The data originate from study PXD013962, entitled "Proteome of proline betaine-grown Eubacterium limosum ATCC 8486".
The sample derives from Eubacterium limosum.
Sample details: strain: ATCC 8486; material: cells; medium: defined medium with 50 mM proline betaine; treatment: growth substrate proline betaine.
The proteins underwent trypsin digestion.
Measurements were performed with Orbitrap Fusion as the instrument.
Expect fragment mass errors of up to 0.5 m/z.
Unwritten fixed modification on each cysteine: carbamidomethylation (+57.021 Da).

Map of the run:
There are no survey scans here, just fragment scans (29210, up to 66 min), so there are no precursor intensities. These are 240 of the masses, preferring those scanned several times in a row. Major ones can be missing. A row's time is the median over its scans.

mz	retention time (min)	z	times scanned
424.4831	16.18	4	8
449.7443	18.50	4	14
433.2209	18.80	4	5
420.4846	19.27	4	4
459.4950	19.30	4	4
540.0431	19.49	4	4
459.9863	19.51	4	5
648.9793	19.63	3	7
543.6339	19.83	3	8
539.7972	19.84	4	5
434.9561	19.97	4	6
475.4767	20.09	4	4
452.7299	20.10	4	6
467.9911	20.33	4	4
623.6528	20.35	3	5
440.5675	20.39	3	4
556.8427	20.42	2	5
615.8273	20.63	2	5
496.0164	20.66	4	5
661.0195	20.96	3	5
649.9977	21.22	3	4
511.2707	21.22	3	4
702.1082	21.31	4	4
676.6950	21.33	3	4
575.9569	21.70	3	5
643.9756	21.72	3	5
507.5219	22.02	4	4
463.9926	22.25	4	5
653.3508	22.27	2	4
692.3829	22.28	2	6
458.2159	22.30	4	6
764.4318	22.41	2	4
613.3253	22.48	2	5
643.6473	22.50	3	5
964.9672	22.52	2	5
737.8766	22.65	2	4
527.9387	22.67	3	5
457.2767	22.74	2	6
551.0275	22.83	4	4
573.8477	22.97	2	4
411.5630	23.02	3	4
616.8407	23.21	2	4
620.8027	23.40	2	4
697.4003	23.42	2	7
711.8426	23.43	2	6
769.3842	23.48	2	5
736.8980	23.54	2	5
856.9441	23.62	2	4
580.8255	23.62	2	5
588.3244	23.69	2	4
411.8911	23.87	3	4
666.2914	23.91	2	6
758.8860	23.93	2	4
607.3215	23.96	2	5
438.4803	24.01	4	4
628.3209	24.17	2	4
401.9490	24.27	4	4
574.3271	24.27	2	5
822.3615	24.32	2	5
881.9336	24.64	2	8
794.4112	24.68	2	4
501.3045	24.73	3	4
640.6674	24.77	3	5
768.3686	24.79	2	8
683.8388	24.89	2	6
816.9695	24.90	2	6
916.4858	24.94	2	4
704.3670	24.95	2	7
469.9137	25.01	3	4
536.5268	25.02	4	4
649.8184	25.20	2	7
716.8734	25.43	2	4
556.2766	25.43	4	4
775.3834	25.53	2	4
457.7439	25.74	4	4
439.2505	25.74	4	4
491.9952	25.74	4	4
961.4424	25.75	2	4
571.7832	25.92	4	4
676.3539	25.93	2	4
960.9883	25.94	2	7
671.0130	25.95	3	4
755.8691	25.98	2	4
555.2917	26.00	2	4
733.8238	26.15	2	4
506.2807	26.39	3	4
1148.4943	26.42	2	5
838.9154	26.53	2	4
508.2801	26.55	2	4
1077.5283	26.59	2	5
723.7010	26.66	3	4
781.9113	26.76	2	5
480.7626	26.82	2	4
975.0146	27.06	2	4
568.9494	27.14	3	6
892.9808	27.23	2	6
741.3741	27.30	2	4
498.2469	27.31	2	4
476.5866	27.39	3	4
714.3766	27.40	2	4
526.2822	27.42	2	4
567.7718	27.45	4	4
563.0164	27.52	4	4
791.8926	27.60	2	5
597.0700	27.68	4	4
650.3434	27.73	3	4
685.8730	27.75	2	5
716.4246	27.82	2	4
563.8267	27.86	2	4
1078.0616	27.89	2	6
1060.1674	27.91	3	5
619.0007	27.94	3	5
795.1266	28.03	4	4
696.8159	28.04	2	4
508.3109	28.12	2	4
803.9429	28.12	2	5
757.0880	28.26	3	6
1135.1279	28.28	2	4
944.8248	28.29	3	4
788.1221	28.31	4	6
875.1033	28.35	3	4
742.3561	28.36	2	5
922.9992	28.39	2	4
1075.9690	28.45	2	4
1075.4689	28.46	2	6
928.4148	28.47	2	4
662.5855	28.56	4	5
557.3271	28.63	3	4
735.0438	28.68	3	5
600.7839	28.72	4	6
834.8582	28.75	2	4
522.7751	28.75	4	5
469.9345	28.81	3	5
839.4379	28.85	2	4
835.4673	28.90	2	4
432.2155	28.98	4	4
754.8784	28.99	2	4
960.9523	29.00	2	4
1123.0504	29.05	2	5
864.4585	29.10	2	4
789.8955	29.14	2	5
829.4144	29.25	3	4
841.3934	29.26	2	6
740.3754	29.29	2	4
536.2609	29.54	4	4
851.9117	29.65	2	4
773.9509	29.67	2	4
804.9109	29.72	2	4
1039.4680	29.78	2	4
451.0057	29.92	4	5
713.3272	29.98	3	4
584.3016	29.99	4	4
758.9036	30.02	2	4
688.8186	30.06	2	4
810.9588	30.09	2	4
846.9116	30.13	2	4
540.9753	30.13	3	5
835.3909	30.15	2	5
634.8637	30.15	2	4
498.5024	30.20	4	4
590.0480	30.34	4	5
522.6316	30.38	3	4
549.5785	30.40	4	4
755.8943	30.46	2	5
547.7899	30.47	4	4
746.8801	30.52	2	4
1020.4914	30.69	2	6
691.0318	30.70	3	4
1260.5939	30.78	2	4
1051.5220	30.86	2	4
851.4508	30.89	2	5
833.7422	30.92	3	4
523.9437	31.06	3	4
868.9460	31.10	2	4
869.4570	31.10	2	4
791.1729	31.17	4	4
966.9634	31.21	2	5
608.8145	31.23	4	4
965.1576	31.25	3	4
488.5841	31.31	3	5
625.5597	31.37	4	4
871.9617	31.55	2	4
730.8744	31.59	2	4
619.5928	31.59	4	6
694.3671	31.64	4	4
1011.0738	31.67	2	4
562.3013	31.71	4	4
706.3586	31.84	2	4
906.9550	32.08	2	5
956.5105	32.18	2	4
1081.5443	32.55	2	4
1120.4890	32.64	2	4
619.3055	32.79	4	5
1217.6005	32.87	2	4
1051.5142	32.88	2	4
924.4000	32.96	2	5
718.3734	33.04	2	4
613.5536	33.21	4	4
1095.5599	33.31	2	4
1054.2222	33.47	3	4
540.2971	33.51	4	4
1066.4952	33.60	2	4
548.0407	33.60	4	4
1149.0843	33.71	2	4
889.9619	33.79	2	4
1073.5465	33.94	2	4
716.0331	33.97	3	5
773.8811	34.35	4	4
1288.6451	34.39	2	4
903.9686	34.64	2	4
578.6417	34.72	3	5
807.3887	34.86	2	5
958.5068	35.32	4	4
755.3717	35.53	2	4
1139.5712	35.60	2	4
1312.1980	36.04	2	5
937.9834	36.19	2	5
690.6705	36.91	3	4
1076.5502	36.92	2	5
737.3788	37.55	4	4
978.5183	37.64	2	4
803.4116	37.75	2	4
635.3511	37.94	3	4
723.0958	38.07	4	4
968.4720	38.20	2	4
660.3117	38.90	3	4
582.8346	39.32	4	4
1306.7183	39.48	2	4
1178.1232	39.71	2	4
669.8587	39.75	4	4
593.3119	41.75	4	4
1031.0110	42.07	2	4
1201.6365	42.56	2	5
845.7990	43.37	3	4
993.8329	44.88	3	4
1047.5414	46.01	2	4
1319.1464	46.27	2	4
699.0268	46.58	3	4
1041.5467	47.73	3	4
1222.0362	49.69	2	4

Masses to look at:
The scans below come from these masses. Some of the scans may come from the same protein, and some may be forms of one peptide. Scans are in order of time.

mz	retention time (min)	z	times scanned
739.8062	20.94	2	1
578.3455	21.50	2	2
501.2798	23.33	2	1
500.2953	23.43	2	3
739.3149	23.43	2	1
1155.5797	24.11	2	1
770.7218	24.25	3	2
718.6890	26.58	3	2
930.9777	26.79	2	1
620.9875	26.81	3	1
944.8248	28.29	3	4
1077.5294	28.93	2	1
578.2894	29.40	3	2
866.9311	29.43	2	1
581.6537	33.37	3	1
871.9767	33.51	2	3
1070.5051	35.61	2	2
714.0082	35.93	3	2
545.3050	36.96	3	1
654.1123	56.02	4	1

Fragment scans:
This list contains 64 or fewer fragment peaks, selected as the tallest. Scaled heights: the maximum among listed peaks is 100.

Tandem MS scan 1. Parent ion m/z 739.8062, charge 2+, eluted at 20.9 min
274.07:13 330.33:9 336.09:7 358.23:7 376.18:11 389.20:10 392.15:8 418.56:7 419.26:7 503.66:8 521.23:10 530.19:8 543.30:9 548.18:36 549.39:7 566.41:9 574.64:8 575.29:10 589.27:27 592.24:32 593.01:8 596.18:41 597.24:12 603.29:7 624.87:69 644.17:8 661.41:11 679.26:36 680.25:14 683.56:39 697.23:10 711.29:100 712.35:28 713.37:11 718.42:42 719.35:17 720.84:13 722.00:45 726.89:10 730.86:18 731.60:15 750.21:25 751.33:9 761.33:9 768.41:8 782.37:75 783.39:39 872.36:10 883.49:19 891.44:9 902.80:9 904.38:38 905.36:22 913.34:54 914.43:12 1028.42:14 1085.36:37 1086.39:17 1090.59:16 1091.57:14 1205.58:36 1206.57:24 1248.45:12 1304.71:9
Ranked matches:
1. ICDGQ[+0.9840]GEEGDIER | secure
Interpreted peaks:
274.07 13 b2
330.33 9 n/a
336.09 7 n/a
358.23 7 n/a
376.18 11 n/a
389.20 10 b3
392.15 8 n/a
418.56 7 n/a
419.26 7 n/a
503.66 8 n/a
521.23 10 n/a
530.19 8 n/a
543.30 9 n/a
548.18 36 n/a
549.39 7 n/a
566.41 9 n/a
574.64 8 n/a
575.29 10 b5
589.27 27 y5
592.24 32 n/a
593.01 8 n/a
596.18 41 n/a
597.24 12 n/a
603.29 7 y11^2
624.87 69 n/a
644.17 8 n/a
661.41 11 n/a
679.26 36 n/a
680.25 14 n/a
683.56 39 y12^2
697.23 10 n/a
711.29 100 n/a
712.35 28 n/a
713.37 11 n/a
718.42 42 y6
719.35 17 y6 iso1
720.84 13 n/a
722.00 45 n/a
726.89 10 n/a
730.86 18 p-H2O^2
731.60 15 n/a
750.21 25 n/a
751.33 9 n/a
761.33 9 b7
768.41 8 n/a
782.37 75 n/a
783.39 39 n/a
872.36 10 b8-H2O
883.49 19 n/a
891.44 9 n/a
902.80 9 n/a
904.38 38 y8
905.36 22 y8 iso1
913.34 54 n/a
914.43 12 n/a
1028.42 14 n/a
1085.36 37 n/a
1086.39 17 n/a
1090.59 16 y10
1091.57 14 n/a
1205.58 36 y11
1206.57 24 y11 iso1
1248.45 12 n/a
1304.71 9 b12

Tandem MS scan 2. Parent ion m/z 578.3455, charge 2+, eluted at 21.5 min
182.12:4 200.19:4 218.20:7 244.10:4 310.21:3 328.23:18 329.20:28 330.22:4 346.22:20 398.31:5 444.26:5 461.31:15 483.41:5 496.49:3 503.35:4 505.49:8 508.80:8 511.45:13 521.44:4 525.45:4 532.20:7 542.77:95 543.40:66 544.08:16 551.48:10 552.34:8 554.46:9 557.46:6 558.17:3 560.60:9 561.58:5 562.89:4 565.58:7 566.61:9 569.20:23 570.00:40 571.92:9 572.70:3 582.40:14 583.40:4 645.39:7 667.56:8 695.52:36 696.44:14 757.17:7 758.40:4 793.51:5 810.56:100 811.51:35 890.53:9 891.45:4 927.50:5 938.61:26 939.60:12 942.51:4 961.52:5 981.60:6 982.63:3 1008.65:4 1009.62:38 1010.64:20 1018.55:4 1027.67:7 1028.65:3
Ranked matches:
1. RLQIAIDQAK | secure
Interpreted peaks:
182.12 4 n/a
200.19 4 y2-H2O
218.20 7 y2
244.10 4 n/a
310.21 3 n/a
328.23 18 y3-H2O
329.20 28 y3-NH3
330.22 4 n/a
346.22 20 y3
398.31 5 b3
444.26 5 n/a
461.31 15 y4
483.41 5 a4
496.49 3 n/a
503.35 4 n/a
505.49 8 b9^2
508.80 8 n/a
511.45 13 b4
521.44 4 n/a
525.45 4 n/a
532.20 7 n/a
542.77 95 n/a
543.40 66 n/a
544.08 16 n/a
551.48 10 n/a
552.34 8 n/a
554.46 9 a5
557.46 6 n/a
558.17 3 n/a
560.60 9 n/a
561.58 5 n/a
562.89 4 n/a
565.58 7 n/a
566.61 9 n/a
569.20 23 p-H2O^2
570.00 40 n/a
571.92 9 n/a
572.70 3 n/a
582.40 14 b5
583.40 4 b5 iso1
645.39 7 y6
667.56 8 a6
695.52 36 b6
696.44 14 b6 iso1
757.17 7 n/a
758.40 4 n/a
793.51 5 b7-NH3
810.56 100 b7
811.51 35 b7 iso1
890.53 9 n/a
891.45 4 n/a
927.50 5 n/a
938.61 26 b8
939.60 12 b8 iso1
942.51 4 n/a
961.52 5 n/a
981.60 6 n/a
982.63 3 n/a
1008.65 4 n/a
1009.62 38 b9
1010.64 20 b9 iso1
1018.55 4 n/a
1027.67 7 n/a
1028.65 3 n/a

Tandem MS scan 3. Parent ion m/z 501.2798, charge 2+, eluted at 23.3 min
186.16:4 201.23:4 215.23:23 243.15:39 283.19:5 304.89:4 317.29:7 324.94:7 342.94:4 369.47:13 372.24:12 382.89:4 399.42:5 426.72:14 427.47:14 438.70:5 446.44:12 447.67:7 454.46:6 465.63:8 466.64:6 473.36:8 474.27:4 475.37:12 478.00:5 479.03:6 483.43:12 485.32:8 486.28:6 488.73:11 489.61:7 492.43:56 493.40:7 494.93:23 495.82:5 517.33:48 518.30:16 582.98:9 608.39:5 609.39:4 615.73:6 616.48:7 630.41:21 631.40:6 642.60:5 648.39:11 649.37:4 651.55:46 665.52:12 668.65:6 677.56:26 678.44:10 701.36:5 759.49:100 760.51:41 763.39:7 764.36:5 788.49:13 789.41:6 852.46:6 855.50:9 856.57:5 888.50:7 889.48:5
Ranked matches:
1. LEELAEGIK | secure
Interpreted peaks:
186.16 4 n/a
201.23 4 n/a
215.23 23 a2
243.15 39 b2
283.19 5 n/a
304.89 4 n/a
317.29 7 y3
324.94 7 n/a
342.94 4 n/a
369.47 13 n/a
372.24 12 b3
382.89 4 n/a
399.42 5 n/a
426.72 14 n/a
427.47 14 n/a
438.70 5 n/a
446.44 12 y4
447.67 7 n/a
454.46 6 n/a
465.63 8 n/a
466.64 6 n/a
473.36 8 n/a
474.27 4 n/a
475.37 12 n/a
478.00 5 n/a
479.03 6 n/a
483.43 12 n/a
485.32 8 b4
486.28 6 n/a
488.73 11 n/a
489.61 7 n/a
492.43 56 p-H2O^2
493.40 7 n/a
494.93 23 n/a
495.82 5 n/a
517.33 48 y5
518.30 16 y5 iso1
582.98 9 n/a
608.39 5 n/a
609.39 4 n/a
615.73 6 n/a
616.48 7 n/a
630.41 21 y6
631.40 6 y6 iso1
642.60 5 n/a
648.39 11 n/a
649.37 4 n/a
651.55 46 n/a
665.52 12 n/a
668.65 6 n/a
677.56 26 n/a
678.44 10 n/a
701.36 5 n/a
759.49 100 y7
760.51 41 y7 iso1
763.39 7 n/a
764.36 5 n/a
788.49 13 n/a
789.41 6 n/a
852.46 6 n/a
855.50 9 b8
856.57 5 b8 iso1
888.50 7 y8
889.48 5 y8 iso1

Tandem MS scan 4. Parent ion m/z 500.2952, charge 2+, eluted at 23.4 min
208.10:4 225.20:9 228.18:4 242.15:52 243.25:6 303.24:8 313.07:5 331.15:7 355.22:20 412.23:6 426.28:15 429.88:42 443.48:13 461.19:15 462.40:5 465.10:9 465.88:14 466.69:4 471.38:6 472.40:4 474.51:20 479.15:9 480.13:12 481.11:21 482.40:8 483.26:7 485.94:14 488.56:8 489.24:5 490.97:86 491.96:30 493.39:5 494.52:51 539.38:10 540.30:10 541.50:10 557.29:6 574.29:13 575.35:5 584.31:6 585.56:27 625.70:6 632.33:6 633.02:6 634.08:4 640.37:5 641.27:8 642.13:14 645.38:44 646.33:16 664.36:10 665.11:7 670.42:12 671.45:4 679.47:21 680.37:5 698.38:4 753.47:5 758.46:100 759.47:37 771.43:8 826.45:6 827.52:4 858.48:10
Against scan 2, this peptide measures about 156.10 Da lighter. The peaks in common include scan 2's y4 and y6. Shifted by that mass: that scan's b3 to 242.15 (b2 here), b4 to 355.22 (b3 here), b5 to 426.28 (b4 here), b6 to 539.38 (b5 here).
Ranked matches:
1. LQIAIDQAK | secure
Interpreted peaks:
208.10 4 n/a
225.20 9 b2-NH3
228.18 4 n/a
242.15 52 b2
243.25 6 n/a
303.24 8 n/a
313.07 5 n/a
331.15 7 n/a
355.22 20 b3
412.23 6 n/a
426.28 15 b4
429.88 42 n/a
443.48 13 n/a
461.19 15 y4
462.40 5 n/a
465.10 9 n/a
465.88 14 n/a
466.69 4 n/a
471.38 6 n/a
472.40 4 n/a
474.51 20 n/a
479.15 9 n/a
480.13 12 n/a
481.11 21 n/a
482.40 8 n/a
483.26 7 n/a
485.94 14 n/a
488.56 8 n/a
489.24 5 n/a
490.97 86 p-H2O^2
491.96 30 n/a
493.39 5 n/a
494.52 51 n/a
539.38 10 b5
540.30 10 n/a
541.50 10 n/a
557.29 6 y5-NH3
574.29 13 y5
575.35 5 y5 iso1
584.31 6 n/a
585.56 27 n/a
625.70 6 n/a
632.33 6 n/a
633.02 6 n/a
634.08 4 n/a
640.37 5 n/a
641.27 8 n/a
642.13 14 n/a
645.38 44 y6
646.33 16 y6 iso1
664.36 10 n/a
665.11 7 n/a
670.42 12 n/a
671.45 4 n/a
679.47 21 n/a
680.37 5 n/a
698.38 4 n/a
753.47 5 n/a
758.46 100 y7
759.47 37 y7 iso1
771.43 8 n/a
826.45 6 n/a
827.52 4 n/a
858.48 10 n/a

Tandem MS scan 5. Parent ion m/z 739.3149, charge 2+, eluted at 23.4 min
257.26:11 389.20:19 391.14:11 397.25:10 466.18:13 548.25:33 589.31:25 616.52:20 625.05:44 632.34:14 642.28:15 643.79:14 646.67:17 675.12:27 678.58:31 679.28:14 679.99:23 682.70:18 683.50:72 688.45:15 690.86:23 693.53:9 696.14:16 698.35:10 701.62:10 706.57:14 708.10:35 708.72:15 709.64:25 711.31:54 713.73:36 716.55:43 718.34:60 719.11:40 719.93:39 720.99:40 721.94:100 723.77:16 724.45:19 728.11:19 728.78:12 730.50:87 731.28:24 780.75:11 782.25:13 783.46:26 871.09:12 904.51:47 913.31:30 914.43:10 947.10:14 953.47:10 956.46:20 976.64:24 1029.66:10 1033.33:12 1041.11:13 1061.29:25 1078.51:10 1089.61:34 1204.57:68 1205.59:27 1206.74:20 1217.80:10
Relative to scan 1, the neutral mass is about 0.98 Da lighter. Recurring here: that scan's b3, y5, y6 and y8.
Ranked matches:
1. ICDGQGEEGDIER | secure
Interpreted peaks:
257.26 11 n/a
389.20 19 b3
391.14 11 n/a
397.25 10 n/a
466.18 13 n/a
548.25 33 n/a
589.31 25 y5
616.52 20 n/a
625.05 44 n/a
632.34 14 n/a
642.28 15 n/a
643.79 14 n/a
646.67 17 n/a
675.12 27 n/a
678.58 31 n/a
679.28 14 n/a
679.99 23 n/a
682.70 18 n/a
683.50 72 n/a
688.45 15 n/a
690.86 23 n/a
693.53 9 n/a
696.14 16 n/a
698.35 10 n/a
701.62 10 n/a
706.57 14 n/a
708.10 35 n/a
708.72 15 n/a
709.64 25 n/a
711.31 54 n/a
713.73 36 n/a
716.55 43 n/a
718.34 60 y6
719.11 40 n/a
719.93 39 n/a
720.99 40 n/a
721.94 100 n/a
723.77 16 n/a
724.45 19 n/a
728.11 19 n/a
728.78 12 n/a
730.50 87 p-H2O^2
731.28 24 n/a
780.75 11 n/a
782.25 13 n/a
783.46 26 n/a
871.09 12 n/a
904.51 47 y8
913.31 30 n/a
914.43 10 n/a
947.10 14 n/a
953.47 10 n/a
956.46 20 n/a
976.64 24 n/a
1029.66 10 n/a
1033.33 12 n/a
1041.11 13 n/a
1061.29 25 b10
1078.51 10 n/a
1089.61 34 y10
1204.57 68 y11
1205.59 27 y11 iso1
1206.74 20 n/a
1217.80 10 n/a

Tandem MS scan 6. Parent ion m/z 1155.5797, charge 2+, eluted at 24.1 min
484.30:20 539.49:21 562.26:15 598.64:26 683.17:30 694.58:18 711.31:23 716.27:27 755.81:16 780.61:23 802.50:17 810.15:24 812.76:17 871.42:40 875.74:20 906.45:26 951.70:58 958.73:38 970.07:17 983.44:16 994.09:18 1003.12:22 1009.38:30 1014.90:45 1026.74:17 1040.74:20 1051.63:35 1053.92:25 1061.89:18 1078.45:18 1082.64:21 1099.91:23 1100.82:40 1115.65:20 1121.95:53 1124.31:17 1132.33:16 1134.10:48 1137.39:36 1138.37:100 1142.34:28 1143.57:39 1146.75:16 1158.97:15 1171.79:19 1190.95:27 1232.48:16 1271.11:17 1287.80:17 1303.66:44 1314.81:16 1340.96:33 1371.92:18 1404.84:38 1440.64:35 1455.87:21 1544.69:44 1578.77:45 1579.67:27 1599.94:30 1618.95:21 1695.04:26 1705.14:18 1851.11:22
Ranked matches:
1. RSQILLCGGTGCTSSGSQTLVK | probable
Interpreted peaks:
484.30 20 n/a
539.49 21 n/a
562.26 15 n/a
598.64 26 b5
683.17 30 n/a
694.58 18 b6-NH3
711.31 23 b6
716.27 27 n/a
755.81 16 n/a
780.61 23 n/a
802.50 17 y8-NH3
810.15 24 n/a
812.76 17 n/a
871.42 40 b7
875.74 20 n/a
906.45 26 y9
951.70 58 n/a
958.73 38 n/a
970.07 17 y19^2
983.44 16 n/a
994.09 18 n/a
1003.12 22 n/a
1009.38 30 n/a
1014.90 45 n/a
1026.74 17 n/a
1040.74 20 n/a
1051.63 35 n/a
1053.92 25 n/a
1061.89 18 n/a
1078.45 18 n/a
1082.64 21 b21^2
1099.91 23 n/a
1100.82 40 n/a
1115.65 20 a11
1121.95 53 n/a
1124.31 17 n/a
1132.33 16 n/a
1134.10 48 n/a
1137.39 36 n/a
1138.37 100 n/a
1142.34 28 n/a
1143.57 39 b11
1146.75 16 p-H2O^2
1158.97 15 n/a
1171.79 19 n/a
1190.95 27 n/a
1232.48 16 n/a
1271.11 17 n/a
1287.80 17 n/a
1303.66 44 b12
1314.81 16 n/a
1340.96 33 n/a
1371.92 18 n/a
1404.84 38 b13
1440.64 35 n/a
1455.87 21 n/a
1544.69 44 n/a
1578.77 45 b15
1579.67 27 b15 iso1
1599.94 30 y16
1618.95 21 n/a
1695.04 26 n/a
1705.14 18 n/a
1851.11 22 b18

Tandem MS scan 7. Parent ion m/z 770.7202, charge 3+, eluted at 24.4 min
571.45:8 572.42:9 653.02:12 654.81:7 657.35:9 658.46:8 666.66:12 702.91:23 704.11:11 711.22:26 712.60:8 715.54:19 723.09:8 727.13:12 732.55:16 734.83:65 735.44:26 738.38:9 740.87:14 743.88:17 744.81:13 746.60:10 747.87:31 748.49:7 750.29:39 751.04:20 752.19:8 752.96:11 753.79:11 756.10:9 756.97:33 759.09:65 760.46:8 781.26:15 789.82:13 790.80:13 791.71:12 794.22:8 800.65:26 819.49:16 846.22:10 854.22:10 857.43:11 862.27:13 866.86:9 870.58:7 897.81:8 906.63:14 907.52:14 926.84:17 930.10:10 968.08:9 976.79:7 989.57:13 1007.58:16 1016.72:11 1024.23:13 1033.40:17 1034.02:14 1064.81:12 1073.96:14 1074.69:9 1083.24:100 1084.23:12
Ranked matches:
1. RSQILLCGGTGCTSSGSQTLVK | probable
Interpreted peaks:
571.45 8 y5-NH3
572.42 9 b11^2
653.02 12 n/a
654.81 7 n/a
657.35 9 n/a
658.46 8 n/a
666.66 12 n/a
702.91 23 b13^2
704.11 11 n/a
711.22 26 n/a
712.60 8 n/a
715.54 19 n/a
723.09 8 n/a
727.13 12 n/a
732.55 16 y7
734.83 65 n/a
735.44 26 n/a
738.38 9 n/a
740.87 14 n/a
743.88 17 n/a
744.81 13 n/a
746.60 10 b14^2
747.87 31 n/a
748.49 7 n/a
750.29 39 n/a
751.04 20 n/a
752.19 8 n/a
752.96 11 n/a
753.79 11 n/a
756.10 9 n/a
756.97 33 n/a
759.09 65 n/a
760.46 8 n/a
781.26 15 n/a
789.82 13 n/a
790.80 13 n/a
791.71 12 n/a
794.22 8 n/a
800.65 26 y16^2
819.49 16 y8
846.22 10 n/a
854.22 10 n/a
857.43 11 n/a
862.27 13 b17^2
866.86 9 n/a
870.58 7 n/a
897.81 8 n/a
906.63 14 y9
907.52 14 n/a
926.84 17 n/a
930.10 10 n/a
968.08 9 n/a
976.79 7 b19^2
989.57 13 n/a
1007.58 16 y10
1016.72 11 n/a
1024.23 13 n/a
1033.40 17 n/a
1034.02 14 y20^2
1064.81 12 n/a
1073.96 14 n/a
1074.69 9 n/a
1083.24 100 n/a
1084.23 12 n/a

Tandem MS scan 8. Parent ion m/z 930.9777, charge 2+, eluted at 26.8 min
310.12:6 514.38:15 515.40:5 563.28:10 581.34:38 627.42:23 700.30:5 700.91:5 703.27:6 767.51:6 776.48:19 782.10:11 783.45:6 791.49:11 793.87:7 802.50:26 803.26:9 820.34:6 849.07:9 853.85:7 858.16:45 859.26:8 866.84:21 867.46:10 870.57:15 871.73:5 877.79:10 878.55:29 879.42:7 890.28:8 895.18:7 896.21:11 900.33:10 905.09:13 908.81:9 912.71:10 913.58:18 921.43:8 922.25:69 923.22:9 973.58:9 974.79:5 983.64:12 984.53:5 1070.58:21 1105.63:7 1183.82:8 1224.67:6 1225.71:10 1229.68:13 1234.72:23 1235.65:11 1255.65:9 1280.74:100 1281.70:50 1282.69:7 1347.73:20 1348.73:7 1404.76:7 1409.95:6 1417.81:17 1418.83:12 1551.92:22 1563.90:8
Ranked matches:
1. KEGEHPLSINELGFYK | secure
Interpreted peaks:
310.12 6 y2
514.38 15 y4
515.40 5 y4 iso1
563.28 10 b5-H2O
581.34 38 b5
627.42 23 y5
700.30 5 n/a
700.91 5 n/a
703.27 6 n/a
767.51 6 n/a
776.48 19 b14^2
782.10 11 n/a
783.45 6 n/a
791.49 11 b7
793.87 7 n/a
802.50 26 y14^2
803.26 9 n/a
820.34 6 n/a
849.07 9 n/a
853.85 7 n/a
858.16 45 b15^2 or y15-H2O^2
859.26 8 n/a
866.84 21 n/a
867.46 10 n/a
870.57 15 y7
871.73 5 y7 iso1
877.79 10 n/a
878.55 29 b8
879.42 7 b8 iso1
890.28 8 n/a
895.18 7 n/a
896.21 11 n/a
900.33 10 n/a
905.09 13 n/a
908.81 9 n/a
912.71 10 n/a
913.58 18 n/a
921.43 8 n/a
922.25 69 p-H2O^2
923.22 9 n/a
973.58 9 b9-H2O
974.79 5 n/a
983.64 12 y8
984.53 5 y8 iso1
1070.58 21 y9
1105.63 7 b10
1183.82 8 y10
1224.67 6 n/a
1225.71 10 n/a
1229.68 13 n/a
1234.72 23 b11
1235.65 11 b11 iso1
1255.65 9 n/a
1280.74 100 y11
1281.70 50 y11 iso1
1282.69 7 n/a
1347.73 20 b12
1348.73 7 b12 iso1
1404.76 7 b13
1409.95 6 n/a
1417.81 17 y12
1418.83 12 y12 iso1
1551.92 22 b14
1563.90 8 n/a

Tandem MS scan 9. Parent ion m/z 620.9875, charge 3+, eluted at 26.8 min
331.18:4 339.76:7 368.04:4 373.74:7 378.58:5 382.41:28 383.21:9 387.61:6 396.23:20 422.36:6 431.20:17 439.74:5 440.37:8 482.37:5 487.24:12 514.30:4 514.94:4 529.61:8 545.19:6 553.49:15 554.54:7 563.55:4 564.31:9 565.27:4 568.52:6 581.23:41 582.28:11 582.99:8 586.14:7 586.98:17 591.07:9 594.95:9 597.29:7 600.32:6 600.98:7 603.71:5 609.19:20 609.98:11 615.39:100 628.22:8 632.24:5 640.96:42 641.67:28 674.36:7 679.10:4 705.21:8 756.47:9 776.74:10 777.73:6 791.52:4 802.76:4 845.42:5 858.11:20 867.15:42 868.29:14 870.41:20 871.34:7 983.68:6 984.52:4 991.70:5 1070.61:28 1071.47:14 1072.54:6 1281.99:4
Same neutral mass as scan 8, in a different charge state and at about the same time. Recurring here: that scan's b5, b7, b14^2, y4, y7, y8 and y9.
Ranked matches:
1. KEGEHPLSINELGFYK | secure
Interpreted peaks:
331.18 4 n/a
339.76 7 b6^2
368.04 4 n/a
373.74 7 n/a
378.58 5 n/a
382.41 28 n/a
383.21 9 n/a
387.61 6 n/a
396.23 20 b7^2
422.36 6 n/a
431.20 17 b8-NH3^2 or b8-H2O^2
439.74 5 b8^2
440.37 8 n/a
482.37 5 n/a
487.24 12 b9-H2O^2
514.30 4 y4
514.94 4 n/a
529.61 8 n/a
545.19 6 n/a
553.49 15 b10^2
554.54 7 n/a
563.55 4 n/a
564.31 9 b5-NH3
565.27 4 b5-NH3 iso1
568.52 6 n/a
581.23 41 b5
582.28 11 b5 iso1
582.99 8 n/a
586.14 7 n/a
586.98 17 n/a
591.07 9 n/a
594.95 9 n/a
597.29 7 n/a
600.32 6 n/a
600.98 7 n/a
603.71 5 n/a
609.19 20 n/a
609.98 11 n/a
615.39 100 p-H2O^3
628.22 8 n/a
632.24 5 n/a
640.96 42 y11^2
641.67 28 n/a
674.36 7 b12^2
679.10 4 n/a
705.21 8 n/a
756.47 9 y6
776.74 10 b14^2
777.73 6 n/a
791.52 4 b7
802.76 4 n/a
845.42 5 n/a
858.11 20 b15^2 or y15-H2O^2
867.15 42 y15^2
868.29 14 n/a
870.41 20 y7
871.34 7 y7 iso1
983.68 6 y8
984.52 4 y8 iso1
991.70 5 b9
1070.61 28 y9
1071.47 14 y9 iso1
1072.54 6 n/a
1281.99 4 n/a

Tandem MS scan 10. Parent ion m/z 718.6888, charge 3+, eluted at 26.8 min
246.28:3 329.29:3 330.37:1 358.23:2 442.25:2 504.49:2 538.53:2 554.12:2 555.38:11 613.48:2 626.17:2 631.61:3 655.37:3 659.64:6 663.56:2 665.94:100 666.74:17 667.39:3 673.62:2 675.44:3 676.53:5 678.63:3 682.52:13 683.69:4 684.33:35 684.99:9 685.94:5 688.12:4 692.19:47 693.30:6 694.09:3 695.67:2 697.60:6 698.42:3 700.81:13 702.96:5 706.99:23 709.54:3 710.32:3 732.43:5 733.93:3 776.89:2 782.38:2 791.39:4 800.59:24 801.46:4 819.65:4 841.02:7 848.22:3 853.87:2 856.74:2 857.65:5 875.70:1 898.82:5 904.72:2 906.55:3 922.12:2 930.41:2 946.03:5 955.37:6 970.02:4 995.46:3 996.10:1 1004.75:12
Against scan 7, this peptide measures about 156.09 Da lighter. Recurring here: that scan's y7, y9 and y16^2.
Ranked matches:
1. SQILLCGGTGCTSSGSQTLVK | secure
Interpreted peaks:
246.28 3 y2
329.29 3 b3
330.37 1 n/a
358.23 2 n/a
442.25 2 n/a
504.49 2 y10^2
538.53 2 n/a
554.12 2 n/a
555.38 11 b5
613.48 2 n/a
626.17 2 n/a
631.61 3 n/a
655.37 3 n/a
659.64 6 n/a
663.56 2 n/a
665.94 100 n/a
666.74 17 n/a
667.39 3 n/a
673.62 2 n/a
675.44 3 y6
676.53 5 n/a
678.63 3 n/a
682.52 13 n/a
683.69 4 n/a
684.33 35 n/a
684.99 9 n/a
685.94 5 n/a
688.12 4 n/a
692.19 47 y14^2
693.30 6 n/a
694.09 3 n/a
695.67 2 n/a
697.60 6 n/a
698.42 3 n/a
700.81 13 n/a
702.96 5 n/a
706.99 23 n/a
709.54 3 n/a
710.32 3 n/a
732.43 5 y7
733.93 3 n/a
776.89 2 n/a
782.38 2 n/a
791.39 4 n/a
800.59 24 y16^2
801.46 4 n/a
819.65 4 n/a
841.02 7 n/a
848.22 3 n/a
853.87 2 n/a
856.74 2 n/a
857.65 5 n/a
875.70 1 n/a
898.82 5 n/a
904.72 2 n/a
906.55 3 y9
922.12 2 n/a
930.41 2 n/a
946.03 5 n/a
955.37 6 n/a
970.02 4 y19^2
995.46 3 n/a
996.10 1 n/a
1004.75 12 b20^2

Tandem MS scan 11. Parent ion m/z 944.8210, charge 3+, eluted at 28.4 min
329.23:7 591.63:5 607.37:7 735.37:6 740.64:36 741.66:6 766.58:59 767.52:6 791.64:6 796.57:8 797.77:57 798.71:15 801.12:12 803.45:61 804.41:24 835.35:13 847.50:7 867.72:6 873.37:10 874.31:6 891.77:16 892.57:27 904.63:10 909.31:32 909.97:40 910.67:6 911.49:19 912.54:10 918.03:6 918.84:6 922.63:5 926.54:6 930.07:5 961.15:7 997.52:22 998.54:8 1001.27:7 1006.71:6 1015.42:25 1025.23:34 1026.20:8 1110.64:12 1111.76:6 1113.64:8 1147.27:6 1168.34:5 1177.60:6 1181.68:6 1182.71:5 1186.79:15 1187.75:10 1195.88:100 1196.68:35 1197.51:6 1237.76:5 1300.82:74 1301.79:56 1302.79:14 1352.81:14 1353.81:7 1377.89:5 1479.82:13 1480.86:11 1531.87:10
Ranked matches:
1. EAAAADPQTATSHNNNTIIKDSPPKIK | uncertain
Interpreted peaks:
329.23 7 n/a
591.63 5 n/a
607.37 7 n/a
735.37 6 n/a
740.64 36 b15^2
741.66 6 n/a
766.58 59 n/a
767.52 6 n/a
791.64 6 y14^2
796.57 8 n/a
797.77 57 b16^2
798.71 15 n/a
801.12 12 n/a
803.45 61 n/a
804.41 24 n/a
835.35 13 n/a
847.50 7 n/a
867.72 6 n/a
873.37 10 n/a
874.31 6 n/a
891.77 16 n/a
892.57 27 n/a
904.63 10 b18^2
909.31 32 b10-NH3
909.97 40 n/a
910.67 6 n/a
911.49 19 n/a
912.54 10 n/a
918.03 6 n/a
918.84 6 n/a
922.63 5 n/a
926.54 6 b10
930.07 5 n/a
961.15 7 b19^2
997.52 22 n/a
998.54 8 n/a
1001.27 7 n/a
1006.71 6 n/a
1015.42 25 n/a
1025.23 34 b20^2
1026.20 8 n/a
1110.64 12 n/a
1111.76 6 n/a
1113.64 8 n/a
1147.27 6 n/a
1168.34 5 n/a
1177.60 6 n/a
1181.68 6 n/a
1182.71 5 n/a
1186.79 15 n/a
1187.75 10 n/a
1195.88 100 n/a
1196.68 35 n/a
1197.51 6 n/a
1237.76 5 n/a
1300.82 74 n/a
1301.79 56 n/a
1302.79 14 n/a
1352.81 14 n/a
1353.81 7 n/a
1377.89 5 n/a
1479.82 13 b15
1480.86 11 b15 iso1
1531.87 10 n/a

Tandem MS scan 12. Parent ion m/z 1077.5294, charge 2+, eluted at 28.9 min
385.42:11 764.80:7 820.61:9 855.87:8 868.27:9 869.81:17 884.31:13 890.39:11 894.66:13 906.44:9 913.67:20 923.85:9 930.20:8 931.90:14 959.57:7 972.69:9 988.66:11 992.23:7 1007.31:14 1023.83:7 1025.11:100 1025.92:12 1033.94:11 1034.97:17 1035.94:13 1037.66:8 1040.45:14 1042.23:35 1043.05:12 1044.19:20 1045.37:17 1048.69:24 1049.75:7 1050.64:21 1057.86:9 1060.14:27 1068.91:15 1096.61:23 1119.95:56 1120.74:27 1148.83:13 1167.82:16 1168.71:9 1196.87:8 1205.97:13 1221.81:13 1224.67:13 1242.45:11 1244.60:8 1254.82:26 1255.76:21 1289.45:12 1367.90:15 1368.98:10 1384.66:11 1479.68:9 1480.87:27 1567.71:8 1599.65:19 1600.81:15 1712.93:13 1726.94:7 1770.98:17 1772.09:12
Relative to scan 7, this peptide measures about 156.09 Da lighter. Recurring here: scan 7's y9, y10 and y20^2.
Ranked matches:
1. SQILLCGGTGCTSSGSQTLVK | probable
Interpreted peaks:
385.42 11 n/a
764.80 7 n/a
820.61 9 n/a
855.87 8 n/a
868.27 9 n/a
869.81 17 n/a
884.31 13 n/a
890.39 11 n/a
894.66 13 n/a
906.44 9 y9
913.67 20 n/a
923.85 9 n/a
930.20 8 b9
931.90 14 n/a
959.57 7 a10
972.69 9 n/a
988.66 11 n/a
992.23 7 n/a
1007.31 14 y10
1023.83 7 n/a
1025.11 100 y20-H2O^2
1025.92 12 n/a
1033.94 11 y20^2
1034.97 17 n/a
1035.94 13 n/a
1037.66 8 n/a
1040.45 14 n/a
1042.23 35 n/a
1043.05 12 n/a
1044.19 20 n/a
1045.37 17 n/a
1048.69 24 n/a
1049.75 7 n/a
1050.64 21 n/a
1057.86 9 n/a
1060.14 27 n/a
1068.91 15 n/a
1096.61 23 n/a
1119.95 56 n/a
1120.74 27 n/a
1148.83 13 n/a
1167.82 16 n/a
1168.71 9 n/a
1196.87 8 n/a
1205.97 13 n/a
1221.81 13 n/a
1224.67 13 y12
1242.45 11 n/a
1244.60 8 n/a
1254.82 26 n/a
1255.76 21 n/a
1289.45 12 n/a
1367.90 15 n/a
1368.98 10 n/a
1384.66 11 n/a
1479.68 9 b15
1480.87 27 n/a
1567.71 8 n/a
1599.65 19 y16
1600.81 15 y16 iso1
1712.93 13 y17
1726.94 7 n/a
1770.98 17 n/a
1772.09 12 n/a

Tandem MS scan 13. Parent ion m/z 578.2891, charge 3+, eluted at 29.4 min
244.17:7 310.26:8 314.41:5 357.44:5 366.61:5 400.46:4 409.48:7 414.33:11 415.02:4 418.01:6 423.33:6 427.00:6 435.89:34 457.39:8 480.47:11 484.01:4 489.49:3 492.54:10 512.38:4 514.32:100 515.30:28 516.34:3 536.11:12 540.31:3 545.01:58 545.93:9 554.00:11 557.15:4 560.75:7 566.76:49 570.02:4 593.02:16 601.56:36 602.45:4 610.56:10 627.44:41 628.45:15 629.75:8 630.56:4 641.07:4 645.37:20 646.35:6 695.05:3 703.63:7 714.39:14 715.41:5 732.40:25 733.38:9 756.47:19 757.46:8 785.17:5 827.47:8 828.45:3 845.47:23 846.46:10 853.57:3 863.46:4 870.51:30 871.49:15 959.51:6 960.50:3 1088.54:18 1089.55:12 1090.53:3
Against scan 9, this peptide measures about 128.10 Da lighter. Shared peaks include scan 9's y4, y6, y7 and y11^2. Shifted by that mass, divided by the ion's charge: scan 9's b9 to 863.46 (b8 here), b10^2 to 489.49 (b9^2 here), b12^2 to 610.56 (b11^2 here).
Ranked matches:
1. EGEHPLSINELGFYK | secure
Interpreted peaks:
244.17 7 n/a
310.26 8 y2
314.41 5 y5^2
357.44 5 n/a
366.61 5 n/a
400.46 4 n/a
409.48 7 n/a
414.33 11 n/a
415.02 4 n/a
418.01 6 n/a
423.33 6 n/a
427.00 6 n/a
435.89 34 y7^2
457.39 8 y3
480.47 11 b9-H2O^2
484.01 4 n/a
489.49 3 b9^2
492.54 10 y8^2
512.38 4 n/a
514.32 100 y4
515.30 28 y4 iso1
516.34 3 n/a
536.11 12 y9^2
540.31 3 n/a
545.01 58 b10-H2O^2
545.93 9 n/a
554.00 11 b10^2
557.15 4 n/a
560.75 7 n/a
566.76 49 n/a
570.02 4 n/a
593.02 16 n/a
601.56 36 b11-H2O^2
602.45 4 n/a
610.56 10 b11^2
627.44 41 y5
628.45 15 y5 iso1
629.75 8 n/a
630.56 4 n/a
641.07 4 y11^2
645.37 20 b6-H2O
646.35 6 b6-H2O iso1
695.05 3 n/a
703.63 7 n/a
714.39 14 n/a
715.41 5 n/a
732.40 25 b7-H2O
733.38 9 b7-H2O iso1
756.47 19 y6
757.46 8 y6 iso1
785.17 5 n/a
827.47 8 n/a
828.45 3 n/a
845.47 23 b8-H2O
846.46 10 b8-H2O iso1
853.57 3 n/a
863.46 4 b8
870.51 30 y7
871.49 15 y7 iso1
959.51 6 b9-H2O
960.50 3 n/a
1088.54 18 b10-H2O
1089.55 12 b10-H2O iso1
1090.53 3 n/a

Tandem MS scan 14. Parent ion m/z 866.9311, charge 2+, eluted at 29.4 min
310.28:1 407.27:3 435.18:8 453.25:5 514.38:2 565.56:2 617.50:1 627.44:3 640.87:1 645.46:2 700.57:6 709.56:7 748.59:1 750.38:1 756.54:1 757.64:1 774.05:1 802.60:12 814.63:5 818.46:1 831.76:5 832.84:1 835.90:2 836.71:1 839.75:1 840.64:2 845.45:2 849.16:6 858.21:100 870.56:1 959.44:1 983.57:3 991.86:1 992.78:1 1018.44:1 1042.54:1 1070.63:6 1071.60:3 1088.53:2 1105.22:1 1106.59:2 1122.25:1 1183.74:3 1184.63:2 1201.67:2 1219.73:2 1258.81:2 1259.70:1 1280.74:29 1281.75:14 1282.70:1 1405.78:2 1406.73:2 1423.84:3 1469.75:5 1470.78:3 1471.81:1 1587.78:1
Same neutral mass as scan 13, at another charge and at about the same time. Shared peaks include that scan's y2, y4 and y5.
Ranked matches:
1. EGEHPLSINELGFYK | secure
Interpreted peaks:
310.28 1 y2
407.27 3 n/a
435.18 8 b4-H2O
453.25 5 b4
514.38 2 y4
565.56 2 n/a
617.50 1 n/a
627.44 3 y5
640.87 1 n/a
645.46 2 n/a
700.57 6 y12-H2O^2
709.56 7 y12^2
748.59 1 n/a
750.38 1 b7
756.54 1 n/a
757.64 1 n/a
774.05 1 n/a
802.60 12 y14^2
814.63 5 n/a
818.46 1 n/a
831.76 5 n/a
832.84 1 n/a
835.90 2 n/a
836.71 1 n/a
839.75 1 n/a
840.64 2 n/a
845.45 2 b8-H2O
849.16 6 n/a
858.21 100 p-H2O^2
870.56 1 n/a
959.44 1 n/a
983.57 3 y8
991.86 1 n/a
992.78 1 n/a
1018.44 1 n/a
1042.54 1 n/a
1070.63 6 y9
1071.60 3 y9 iso1
1088.53 2 n/a
1105.22 1 n/a
1106.59 2 b10
1122.25 1 n/a
1183.74 3 y10
1184.63 2 y10 iso1
1201.67 2 n/a
1219.73 2 n/a
1258.81 2 b12-H2O
1259.70 1 n/a
1280.74 29 y11
1281.75 14 y11 iso1
1282.70 1 n/a
1405.78 2 n/a
1406.73 2 n/a
1423.84 3 b13
1469.75 5 n/a
1470.78 3 n/a
1471.81 1 n/a
1587.78 1 n/a

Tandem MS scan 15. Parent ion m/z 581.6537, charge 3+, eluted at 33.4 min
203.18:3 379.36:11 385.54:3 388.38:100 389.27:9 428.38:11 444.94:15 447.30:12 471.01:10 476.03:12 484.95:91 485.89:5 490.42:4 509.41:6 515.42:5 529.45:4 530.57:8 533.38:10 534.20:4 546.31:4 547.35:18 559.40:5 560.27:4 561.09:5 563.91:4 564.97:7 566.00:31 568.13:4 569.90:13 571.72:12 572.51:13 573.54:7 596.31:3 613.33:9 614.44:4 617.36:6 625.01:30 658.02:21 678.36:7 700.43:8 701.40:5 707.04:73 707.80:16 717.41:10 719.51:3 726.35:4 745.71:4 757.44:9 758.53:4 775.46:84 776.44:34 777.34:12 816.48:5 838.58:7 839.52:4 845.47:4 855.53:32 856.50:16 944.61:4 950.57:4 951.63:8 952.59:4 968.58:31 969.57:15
Ranked matches:
1. INNTGLLEIPMGTTLR | secure
Interpreted peaks:
203.18 3 n/a
379.36 11 n/a
385.54 3 n/a
388.38 100 y7^2
389.27 9 n/a
428.38 11 b8^2
444.94 15 y8^2
447.30 12 n/a
471.01 10 n/a
476.03 12 b9-H2O^2
484.95 91 b9^2
485.89 5 n/a
490.42 4 y4
509.41 6 y9^2
515.42 5 n/a
529.45 4 n/a
530.57 8 n/a
533.38 10 b10^2
534.20 4 n/a
546.31 4 n/a
547.35 18 y5
559.40 5 n/a
560.27 4 n/a
561.09 5 n/a
563.91 4 n/a
564.97 7 n/a
566.00 31 y10^2
568.13 4 n/a
569.90 13 n/a
571.72 12 n/a
572.51 13 n/a
573.54 7 n/a
596.31 3 b6-NH3
613.33 9 b6
614.44 4 b6 iso1
617.36 6 n/a
625.01 30 n/a
658.02 21 n/a
678.36 7 y6
700.43 8 n/a
701.40 5 n/a
707.04 73 n/a
707.80 16 n/a
717.41 10 n/a
719.51 3 n/a
726.35 4 b7
745.71 4 n/a
757.44 9 y7-H2O
758.53 4 n/a
775.46 84 y7
776.44 34 y7 iso1
777.34 12 n/a
816.48 5 n/a
838.58 7 n/a
839.52 4 n/a
845.47 4 n/a
855.53 32 b8
856.50 16 b8 iso1
944.61 4 n/a
950.57 4 b9-H2O
951.63 8 n/a
952.59 4 n/a
968.58 31 b9
969.57 15 b9 iso1

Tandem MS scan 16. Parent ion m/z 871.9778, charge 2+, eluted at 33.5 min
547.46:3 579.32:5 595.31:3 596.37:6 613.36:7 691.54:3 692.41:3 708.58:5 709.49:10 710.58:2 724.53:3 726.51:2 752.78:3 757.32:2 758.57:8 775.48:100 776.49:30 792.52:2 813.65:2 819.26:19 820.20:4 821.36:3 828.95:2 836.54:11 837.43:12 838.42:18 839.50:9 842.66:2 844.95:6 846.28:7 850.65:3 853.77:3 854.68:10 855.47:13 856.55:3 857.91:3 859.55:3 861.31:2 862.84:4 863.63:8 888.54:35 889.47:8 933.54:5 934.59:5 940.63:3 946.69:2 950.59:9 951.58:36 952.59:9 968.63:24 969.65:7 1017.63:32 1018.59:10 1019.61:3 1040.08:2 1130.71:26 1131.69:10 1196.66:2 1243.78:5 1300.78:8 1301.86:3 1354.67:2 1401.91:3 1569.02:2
Same neutral mass as scan 15, in a different charge state and at about the same time. Shared peaks include scan 15's b6, b7, b8, b9, y5 and y7.
Ranked matches:
1. INNTGLLEIPMGTTLR | secure
Interpreted peaks:
547.46 3 y5
579.32 5 n/a
595.31 3 b6-H2O
596.37 6 b6-NH3
613.36 7 b6
691.54 3 n/a
692.41 3 n/a
708.58 5 b7-H2O
709.49 10 b7-NH3
710.58 2 b7-NH3 iso1
724.53 3 n/a
726.51 2 b7
752.78 3 n/a
757.32 2 n/a
758.57 8 y14^2
775.48 100 y7
776.49 30 y7 iso1
792.52 2 n/a
813.65 2 n/a
819.26 19 n/a
820.20 4 n/a
821.36 3 n/a
828.95 2 n/a
836.54 11 n/a
837.43 12 b8-H2O
838.42 18 b8-NH3
839.50 9 b8-NH3 iso1
842.66 2 n/a
844.95 6 n/a
846.28 7 n/a
850.65 3 n/a
853.77 3 n/a
854.68 10 n/a
855.47 13 b8
856.55 3 b8 iso1
857.91 3 n/a
859.55 3 n/a
861.31 2 n/a
862.84 4 n/a
863.63 8 n/a
888.54 35 y8
889.47 8 y8 iso1
933.54 5 n/a
934.59 5 n/a
940.63 3 a9
946.69 2 n/a
950.59 9 b9-H2O
951.58 36 b9-NH3
952.59 9 b9-NH3 iso1
968.63 24 b9
969.65 7 b9 iso1
1017.63 32 y9
1018.59 10 y9 iso1
1019.61 3 n/a
1040.08 2 n/a
1130.71 26 y10
1131.69 10 y10 iso1
1196.66 2 b11
1243.78 5 y11
1300.78 8 y12
1301.86 3 y12 iso1
1354.67 2 b13
1401.91 3 y13
1569.02 2 b15

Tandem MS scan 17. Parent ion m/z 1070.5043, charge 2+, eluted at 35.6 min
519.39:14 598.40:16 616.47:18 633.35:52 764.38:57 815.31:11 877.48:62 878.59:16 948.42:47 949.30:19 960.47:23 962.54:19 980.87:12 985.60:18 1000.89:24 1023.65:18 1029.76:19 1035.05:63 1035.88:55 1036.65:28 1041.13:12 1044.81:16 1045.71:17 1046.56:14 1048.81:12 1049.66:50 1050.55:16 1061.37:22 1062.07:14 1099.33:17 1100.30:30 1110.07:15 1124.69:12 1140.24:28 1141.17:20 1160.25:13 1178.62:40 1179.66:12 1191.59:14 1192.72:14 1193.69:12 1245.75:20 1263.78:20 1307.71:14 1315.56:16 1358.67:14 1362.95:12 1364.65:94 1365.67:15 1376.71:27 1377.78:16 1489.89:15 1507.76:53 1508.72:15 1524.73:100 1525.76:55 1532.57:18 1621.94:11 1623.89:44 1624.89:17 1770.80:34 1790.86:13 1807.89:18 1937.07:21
Ranked matches:
1. LGAGAFVCGEETALMNSVEGK | secure
Interpreted peaks:
519.39 14 y5
598.40 16 b7-H2O
616.47 18 b7
633.35 52 y6
764.38 57 y7
815.31 11 n/a
877.48 62 y8
878.59 16 y8 iso1
948.42 47 y9
949.30 19 y9 iso1
960.47 23 n/a
962.54 19 b10
980.87 12 n/a
985.60 18 y19^2
1000.89 24 n/a
1023.65 18 n/a
1029.76 19 n/a
1035.05 63 n/a
1035.88 55 n/a
1036.65 28 n/a
1041.13 12 n/a
1044.81 16 n/a
1045.71 17 n/a
1046.56 14 n/a
1048.81 12 n/a
1049.66 50 y10
1050.55 16 y10 iso1
1061.37 22 p-H2O^2
1062.07 14 n/a
1099.33 17 n/a
1100.30 30 n/a
1110.07 15 n/a
1124.69 12 n/a
1140.24 28 n/a
1141.17 20 n/a
1160.25 13 n/a
1178.62 40 y11
1179.66 12 y11 iso1
1191.59 14 n/a
1192.72 14 n/a
1193.69 12 n/a
1245.75 20 n/a
1263.78 20 n/a
1307.71 14 y12
1315.56 16 n/a
1358.67 14 b14-H2O
1362.95 12 n/a
1364.65 94 y13
1365.67 15 y13 iso1
1376.71 27 b14
1377.78 16 b14 iso1
1489.89 15 n/a
1507.76 53 b15
1508.72 15 b15 iso1
1524.73 100 y14
1525.76 55 y14 iso1
1532.57 18 n/a
1621.94 11 n/a
1623.89 44 y15
1624.89 17 y15 iso1
1770.80 34 y16
1790.86 13 b18-NH3
1807.89 18 b18
1937.07 21 b19

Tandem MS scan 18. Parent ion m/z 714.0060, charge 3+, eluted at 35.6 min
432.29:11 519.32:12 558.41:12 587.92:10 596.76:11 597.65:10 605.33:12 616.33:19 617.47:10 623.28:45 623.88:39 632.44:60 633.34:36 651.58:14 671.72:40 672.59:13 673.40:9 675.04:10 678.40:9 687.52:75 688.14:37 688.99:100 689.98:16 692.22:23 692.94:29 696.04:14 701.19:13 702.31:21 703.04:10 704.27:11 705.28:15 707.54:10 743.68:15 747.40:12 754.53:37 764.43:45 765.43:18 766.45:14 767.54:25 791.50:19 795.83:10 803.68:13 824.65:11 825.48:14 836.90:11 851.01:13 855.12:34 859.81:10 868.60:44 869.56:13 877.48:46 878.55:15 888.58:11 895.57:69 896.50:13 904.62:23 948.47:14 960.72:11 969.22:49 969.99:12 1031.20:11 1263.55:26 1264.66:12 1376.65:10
The same neutral mass as scan 17, at another charge and at about the same time. Recurring here: that scan's b7, b14, y5, y6, y7, y8 and y9.
Ranked matches:
1. LGAGAFVCGEETALMNSVEGK | probable
Interpreted peaks:
432.29 11 y4
519.32 12 y5
558.41 12 n/a
587.92 10 b12-H2O^2
596.76 11 b12^2
597.65 10 n/a
605.33 12 n/a
616.33 19 b7
617.47 10 b7 iso1
623.28 45 b13-H2O^2
623.88 39 n/a
632.44 60 b13^2
633.34 36 y6
651.58 14 n/a
671.72 40 n/a
672.59 13 n/a
673.40 9 n/a
675.04 10 n/a
678.40 9 n/a
687.52 75 n/a
688.14 37 n/a
688.99 100 b14^2
689.98 16 n/a
692.22 23 n/a
692.94 29 n/a
696.04 14 n/a
701.19 13 n/a
702.31 21 n/a
703.04 10 n/a
704.27 11 n/a
705.28 15 n/a
707.54 10 n/a
743.68 15 n/a
747.40 12 n/a
754.53 37 b15^2
764.43 45 y7
765.43 18 y7 iso1
766.45 14 n/a
767.54 25 n/a
791.50 19 n/a
795.83 10 n/a
803.68 13 n/a
824.65 11 n/a
825.48 14 n/a
836.90 11 n/a
851.01 13 n/a
855.12 34 b17^2
859.81 10 n/a
868.60 44 n/a
869.56 13 n/a
877.48 46 y8
878.55 15 y8 iso1
888.58 11 n/a
895.57 69 b18-H2O^2
896.50 13 n/a
904.62 23 b18^2
948.47 14 y9
960.72 11 n/a
969.22 49 b19^2
969.99 12 n/a
1031.20 11 n/a
1263.55 26 b13
1264.66 12 b13 iso1
1376.65 10 b14

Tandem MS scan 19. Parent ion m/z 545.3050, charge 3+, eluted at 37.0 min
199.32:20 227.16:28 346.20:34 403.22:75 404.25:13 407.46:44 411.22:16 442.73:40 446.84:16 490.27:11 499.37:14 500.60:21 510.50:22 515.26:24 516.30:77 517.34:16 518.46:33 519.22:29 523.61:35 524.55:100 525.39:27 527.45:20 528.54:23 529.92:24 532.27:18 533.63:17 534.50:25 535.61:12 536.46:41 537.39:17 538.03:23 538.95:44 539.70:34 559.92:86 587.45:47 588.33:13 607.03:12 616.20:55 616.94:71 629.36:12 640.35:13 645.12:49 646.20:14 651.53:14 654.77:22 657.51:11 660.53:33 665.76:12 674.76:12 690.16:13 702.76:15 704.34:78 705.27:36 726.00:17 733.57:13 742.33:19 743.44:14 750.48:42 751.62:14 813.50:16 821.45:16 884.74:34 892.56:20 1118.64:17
Ranked matches:
1. LIEAMAIAAYAIGAQK | secure
Interpreted peaks:
199.32 20 n/a
227.16 28 b2
346.20 34 y3
403.22 75 y4
404.25 13 y4 iso1
407.46 44 b8^2
411.22 16 y8^2
442.73 40 b9^2
446.84 16 y9^2
490.27 11 n/a
499.37 14 n/a
500.60 21 n/a
510.50 22 n/a
515.26 24 b10-H2O^2
516.30 77 y5
517.34 16 y5 iso1
518.46 33 n/a
519.22 29 n/a
523.61 35 n/a
524.55 100 b10^2
525.39 27 n/a
527.45 20 n/a
528.54 23 n/a
529.92 24 n/a
532.27 18 n/a
533.63 17 n/a
534.50 25 n/a
535.61 12 n/a
536.46 41 n/a
537.39 17 n/a
538.03 23 n/a
538.95 44 y11^2
539.70 34 n/a
559.92 86 b11^2
587.45 47 y6
588.33 13 y6 iso1
607.03 12 n/a
616.20 55 b12^2
616.94 71 n/a
629.36 12 b6
640.35 13 n/a
645.12 49 b13^2
646.20 14 n/a
651.53 14 n/a
654.77 22 n/a
657.51 11 n/a
660.53 33 n/a
665.76 12 n/a
674.76 12 n/a
690.16 13 n/a
702.76 15 n/a
704.34 78 y14^2
705.27 36 n/a
726.00 17 n/a
733.57 13 n/a
742.33 19 b7
743.44 14 n/a
750.48 42 y7
751.62 14 y7 iso1
813.50 16 b8
821.45 16 y8
884.74 34 n/a
892.56 20 y9
1118.64 17 b11

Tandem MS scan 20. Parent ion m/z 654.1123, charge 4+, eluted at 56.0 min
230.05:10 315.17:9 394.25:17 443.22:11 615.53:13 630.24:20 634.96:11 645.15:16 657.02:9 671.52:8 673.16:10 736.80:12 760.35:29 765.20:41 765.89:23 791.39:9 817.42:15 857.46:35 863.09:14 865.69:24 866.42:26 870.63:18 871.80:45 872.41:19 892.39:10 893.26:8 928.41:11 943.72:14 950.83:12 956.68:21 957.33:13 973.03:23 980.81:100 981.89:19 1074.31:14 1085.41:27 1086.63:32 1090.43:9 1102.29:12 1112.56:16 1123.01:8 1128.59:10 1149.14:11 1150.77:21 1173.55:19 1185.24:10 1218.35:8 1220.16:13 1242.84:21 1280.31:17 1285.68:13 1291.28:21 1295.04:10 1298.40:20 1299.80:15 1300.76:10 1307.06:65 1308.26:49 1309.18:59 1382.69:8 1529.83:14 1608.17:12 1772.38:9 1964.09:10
Ranked matches: not identified

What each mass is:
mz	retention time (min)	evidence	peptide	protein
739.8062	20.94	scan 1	ICDGQ[+0.9840]GEEGDIER	NADH dehydrogenase (A0AAC9QUJ7)
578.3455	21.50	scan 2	RLQIAIDQAK	NADH dehydrogenase (A0AAC9QUJ7)
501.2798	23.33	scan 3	LEELAEGIK	NADH dehydrogenase (A0AAC9QUJ7)
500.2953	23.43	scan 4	LQIAIDQAK	NADH dehydrogenase (A0AAC9QUJ7)
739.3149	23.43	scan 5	ICDGQGEEGDIER	NADH dehydrogenase (A0AAC9QUJ7)
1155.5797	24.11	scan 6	RSQILLCGGTGCTSSGSQTLVK	NADH dehydrogenase (A0AAC9QUJ7)
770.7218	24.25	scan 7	RSQILLCGGTGCTSSGSQTLVK	NADH dehydrogenase (A0AAC9QUJ7)
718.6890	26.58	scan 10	SQILLCGGTGCTSSGSQTLVK	NADH dehydrogenase (A0AAC9QUJ7)
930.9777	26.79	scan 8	KEGEHPLSINELGFYK	NADH dehydrogenase (A0AAC9QUJ7)
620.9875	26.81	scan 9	KEGEHPLSINELGFYK	NADH dehydrogenase (A0AAC9QUJ7)
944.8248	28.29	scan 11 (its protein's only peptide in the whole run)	EAAAADPQTATSHNNNTIIKDSPPKIK (only a guess)	AAA+ ATPase domain-containing protein (A0A6N3EEH8), if the peptide is right (rests on one peptide)
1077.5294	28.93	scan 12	SQILLCGGTGCTSSGSQTLVK	NADH dehydrogenase (A0AAC9QUJ7)
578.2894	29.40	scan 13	EGEHPLSINELGFYK	NADH dehydrogenase (A0AAC9QUJ7)
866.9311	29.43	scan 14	EGEHPLSINELGFYK	NADH dehydrogenase (A0AAC9QUJ7)
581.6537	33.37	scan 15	INNTGLLEIPMGTTLR	NADH dehydrogenase (A0AAC9QUJ7)
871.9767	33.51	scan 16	INNTGLLEIPMGTTLR	NADH dehydrogenase (A0AAC9QUJ7)
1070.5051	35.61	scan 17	LGAGAFVCGEETALMNSVEGK	NADH dehydrogenase (A0AAC9QUJ7)
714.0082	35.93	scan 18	LGAGAFVCGEETALMNSVEGK	NADH dehydrogenase (A0AAC9QUJ7)
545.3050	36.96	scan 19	LIEAMAIAAYAIGAQK	NADH dehydrogenase (A0AAC9QUJ7)
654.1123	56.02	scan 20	not assigned	-

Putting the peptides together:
- Scans 1, 2, 3, 4, 5, 6, 7, 8, 9, 10, 12, 13, 14, 15, 16, 17, 18 and 19: 11 peptides of NADH dehydrogenase (B2M23_11930, A0AAC9QUJ7). These scans cover residues 5-26, 98-113, 218-233, 248-257, 279-299, 362-377 and 477-498 of its 599 residues.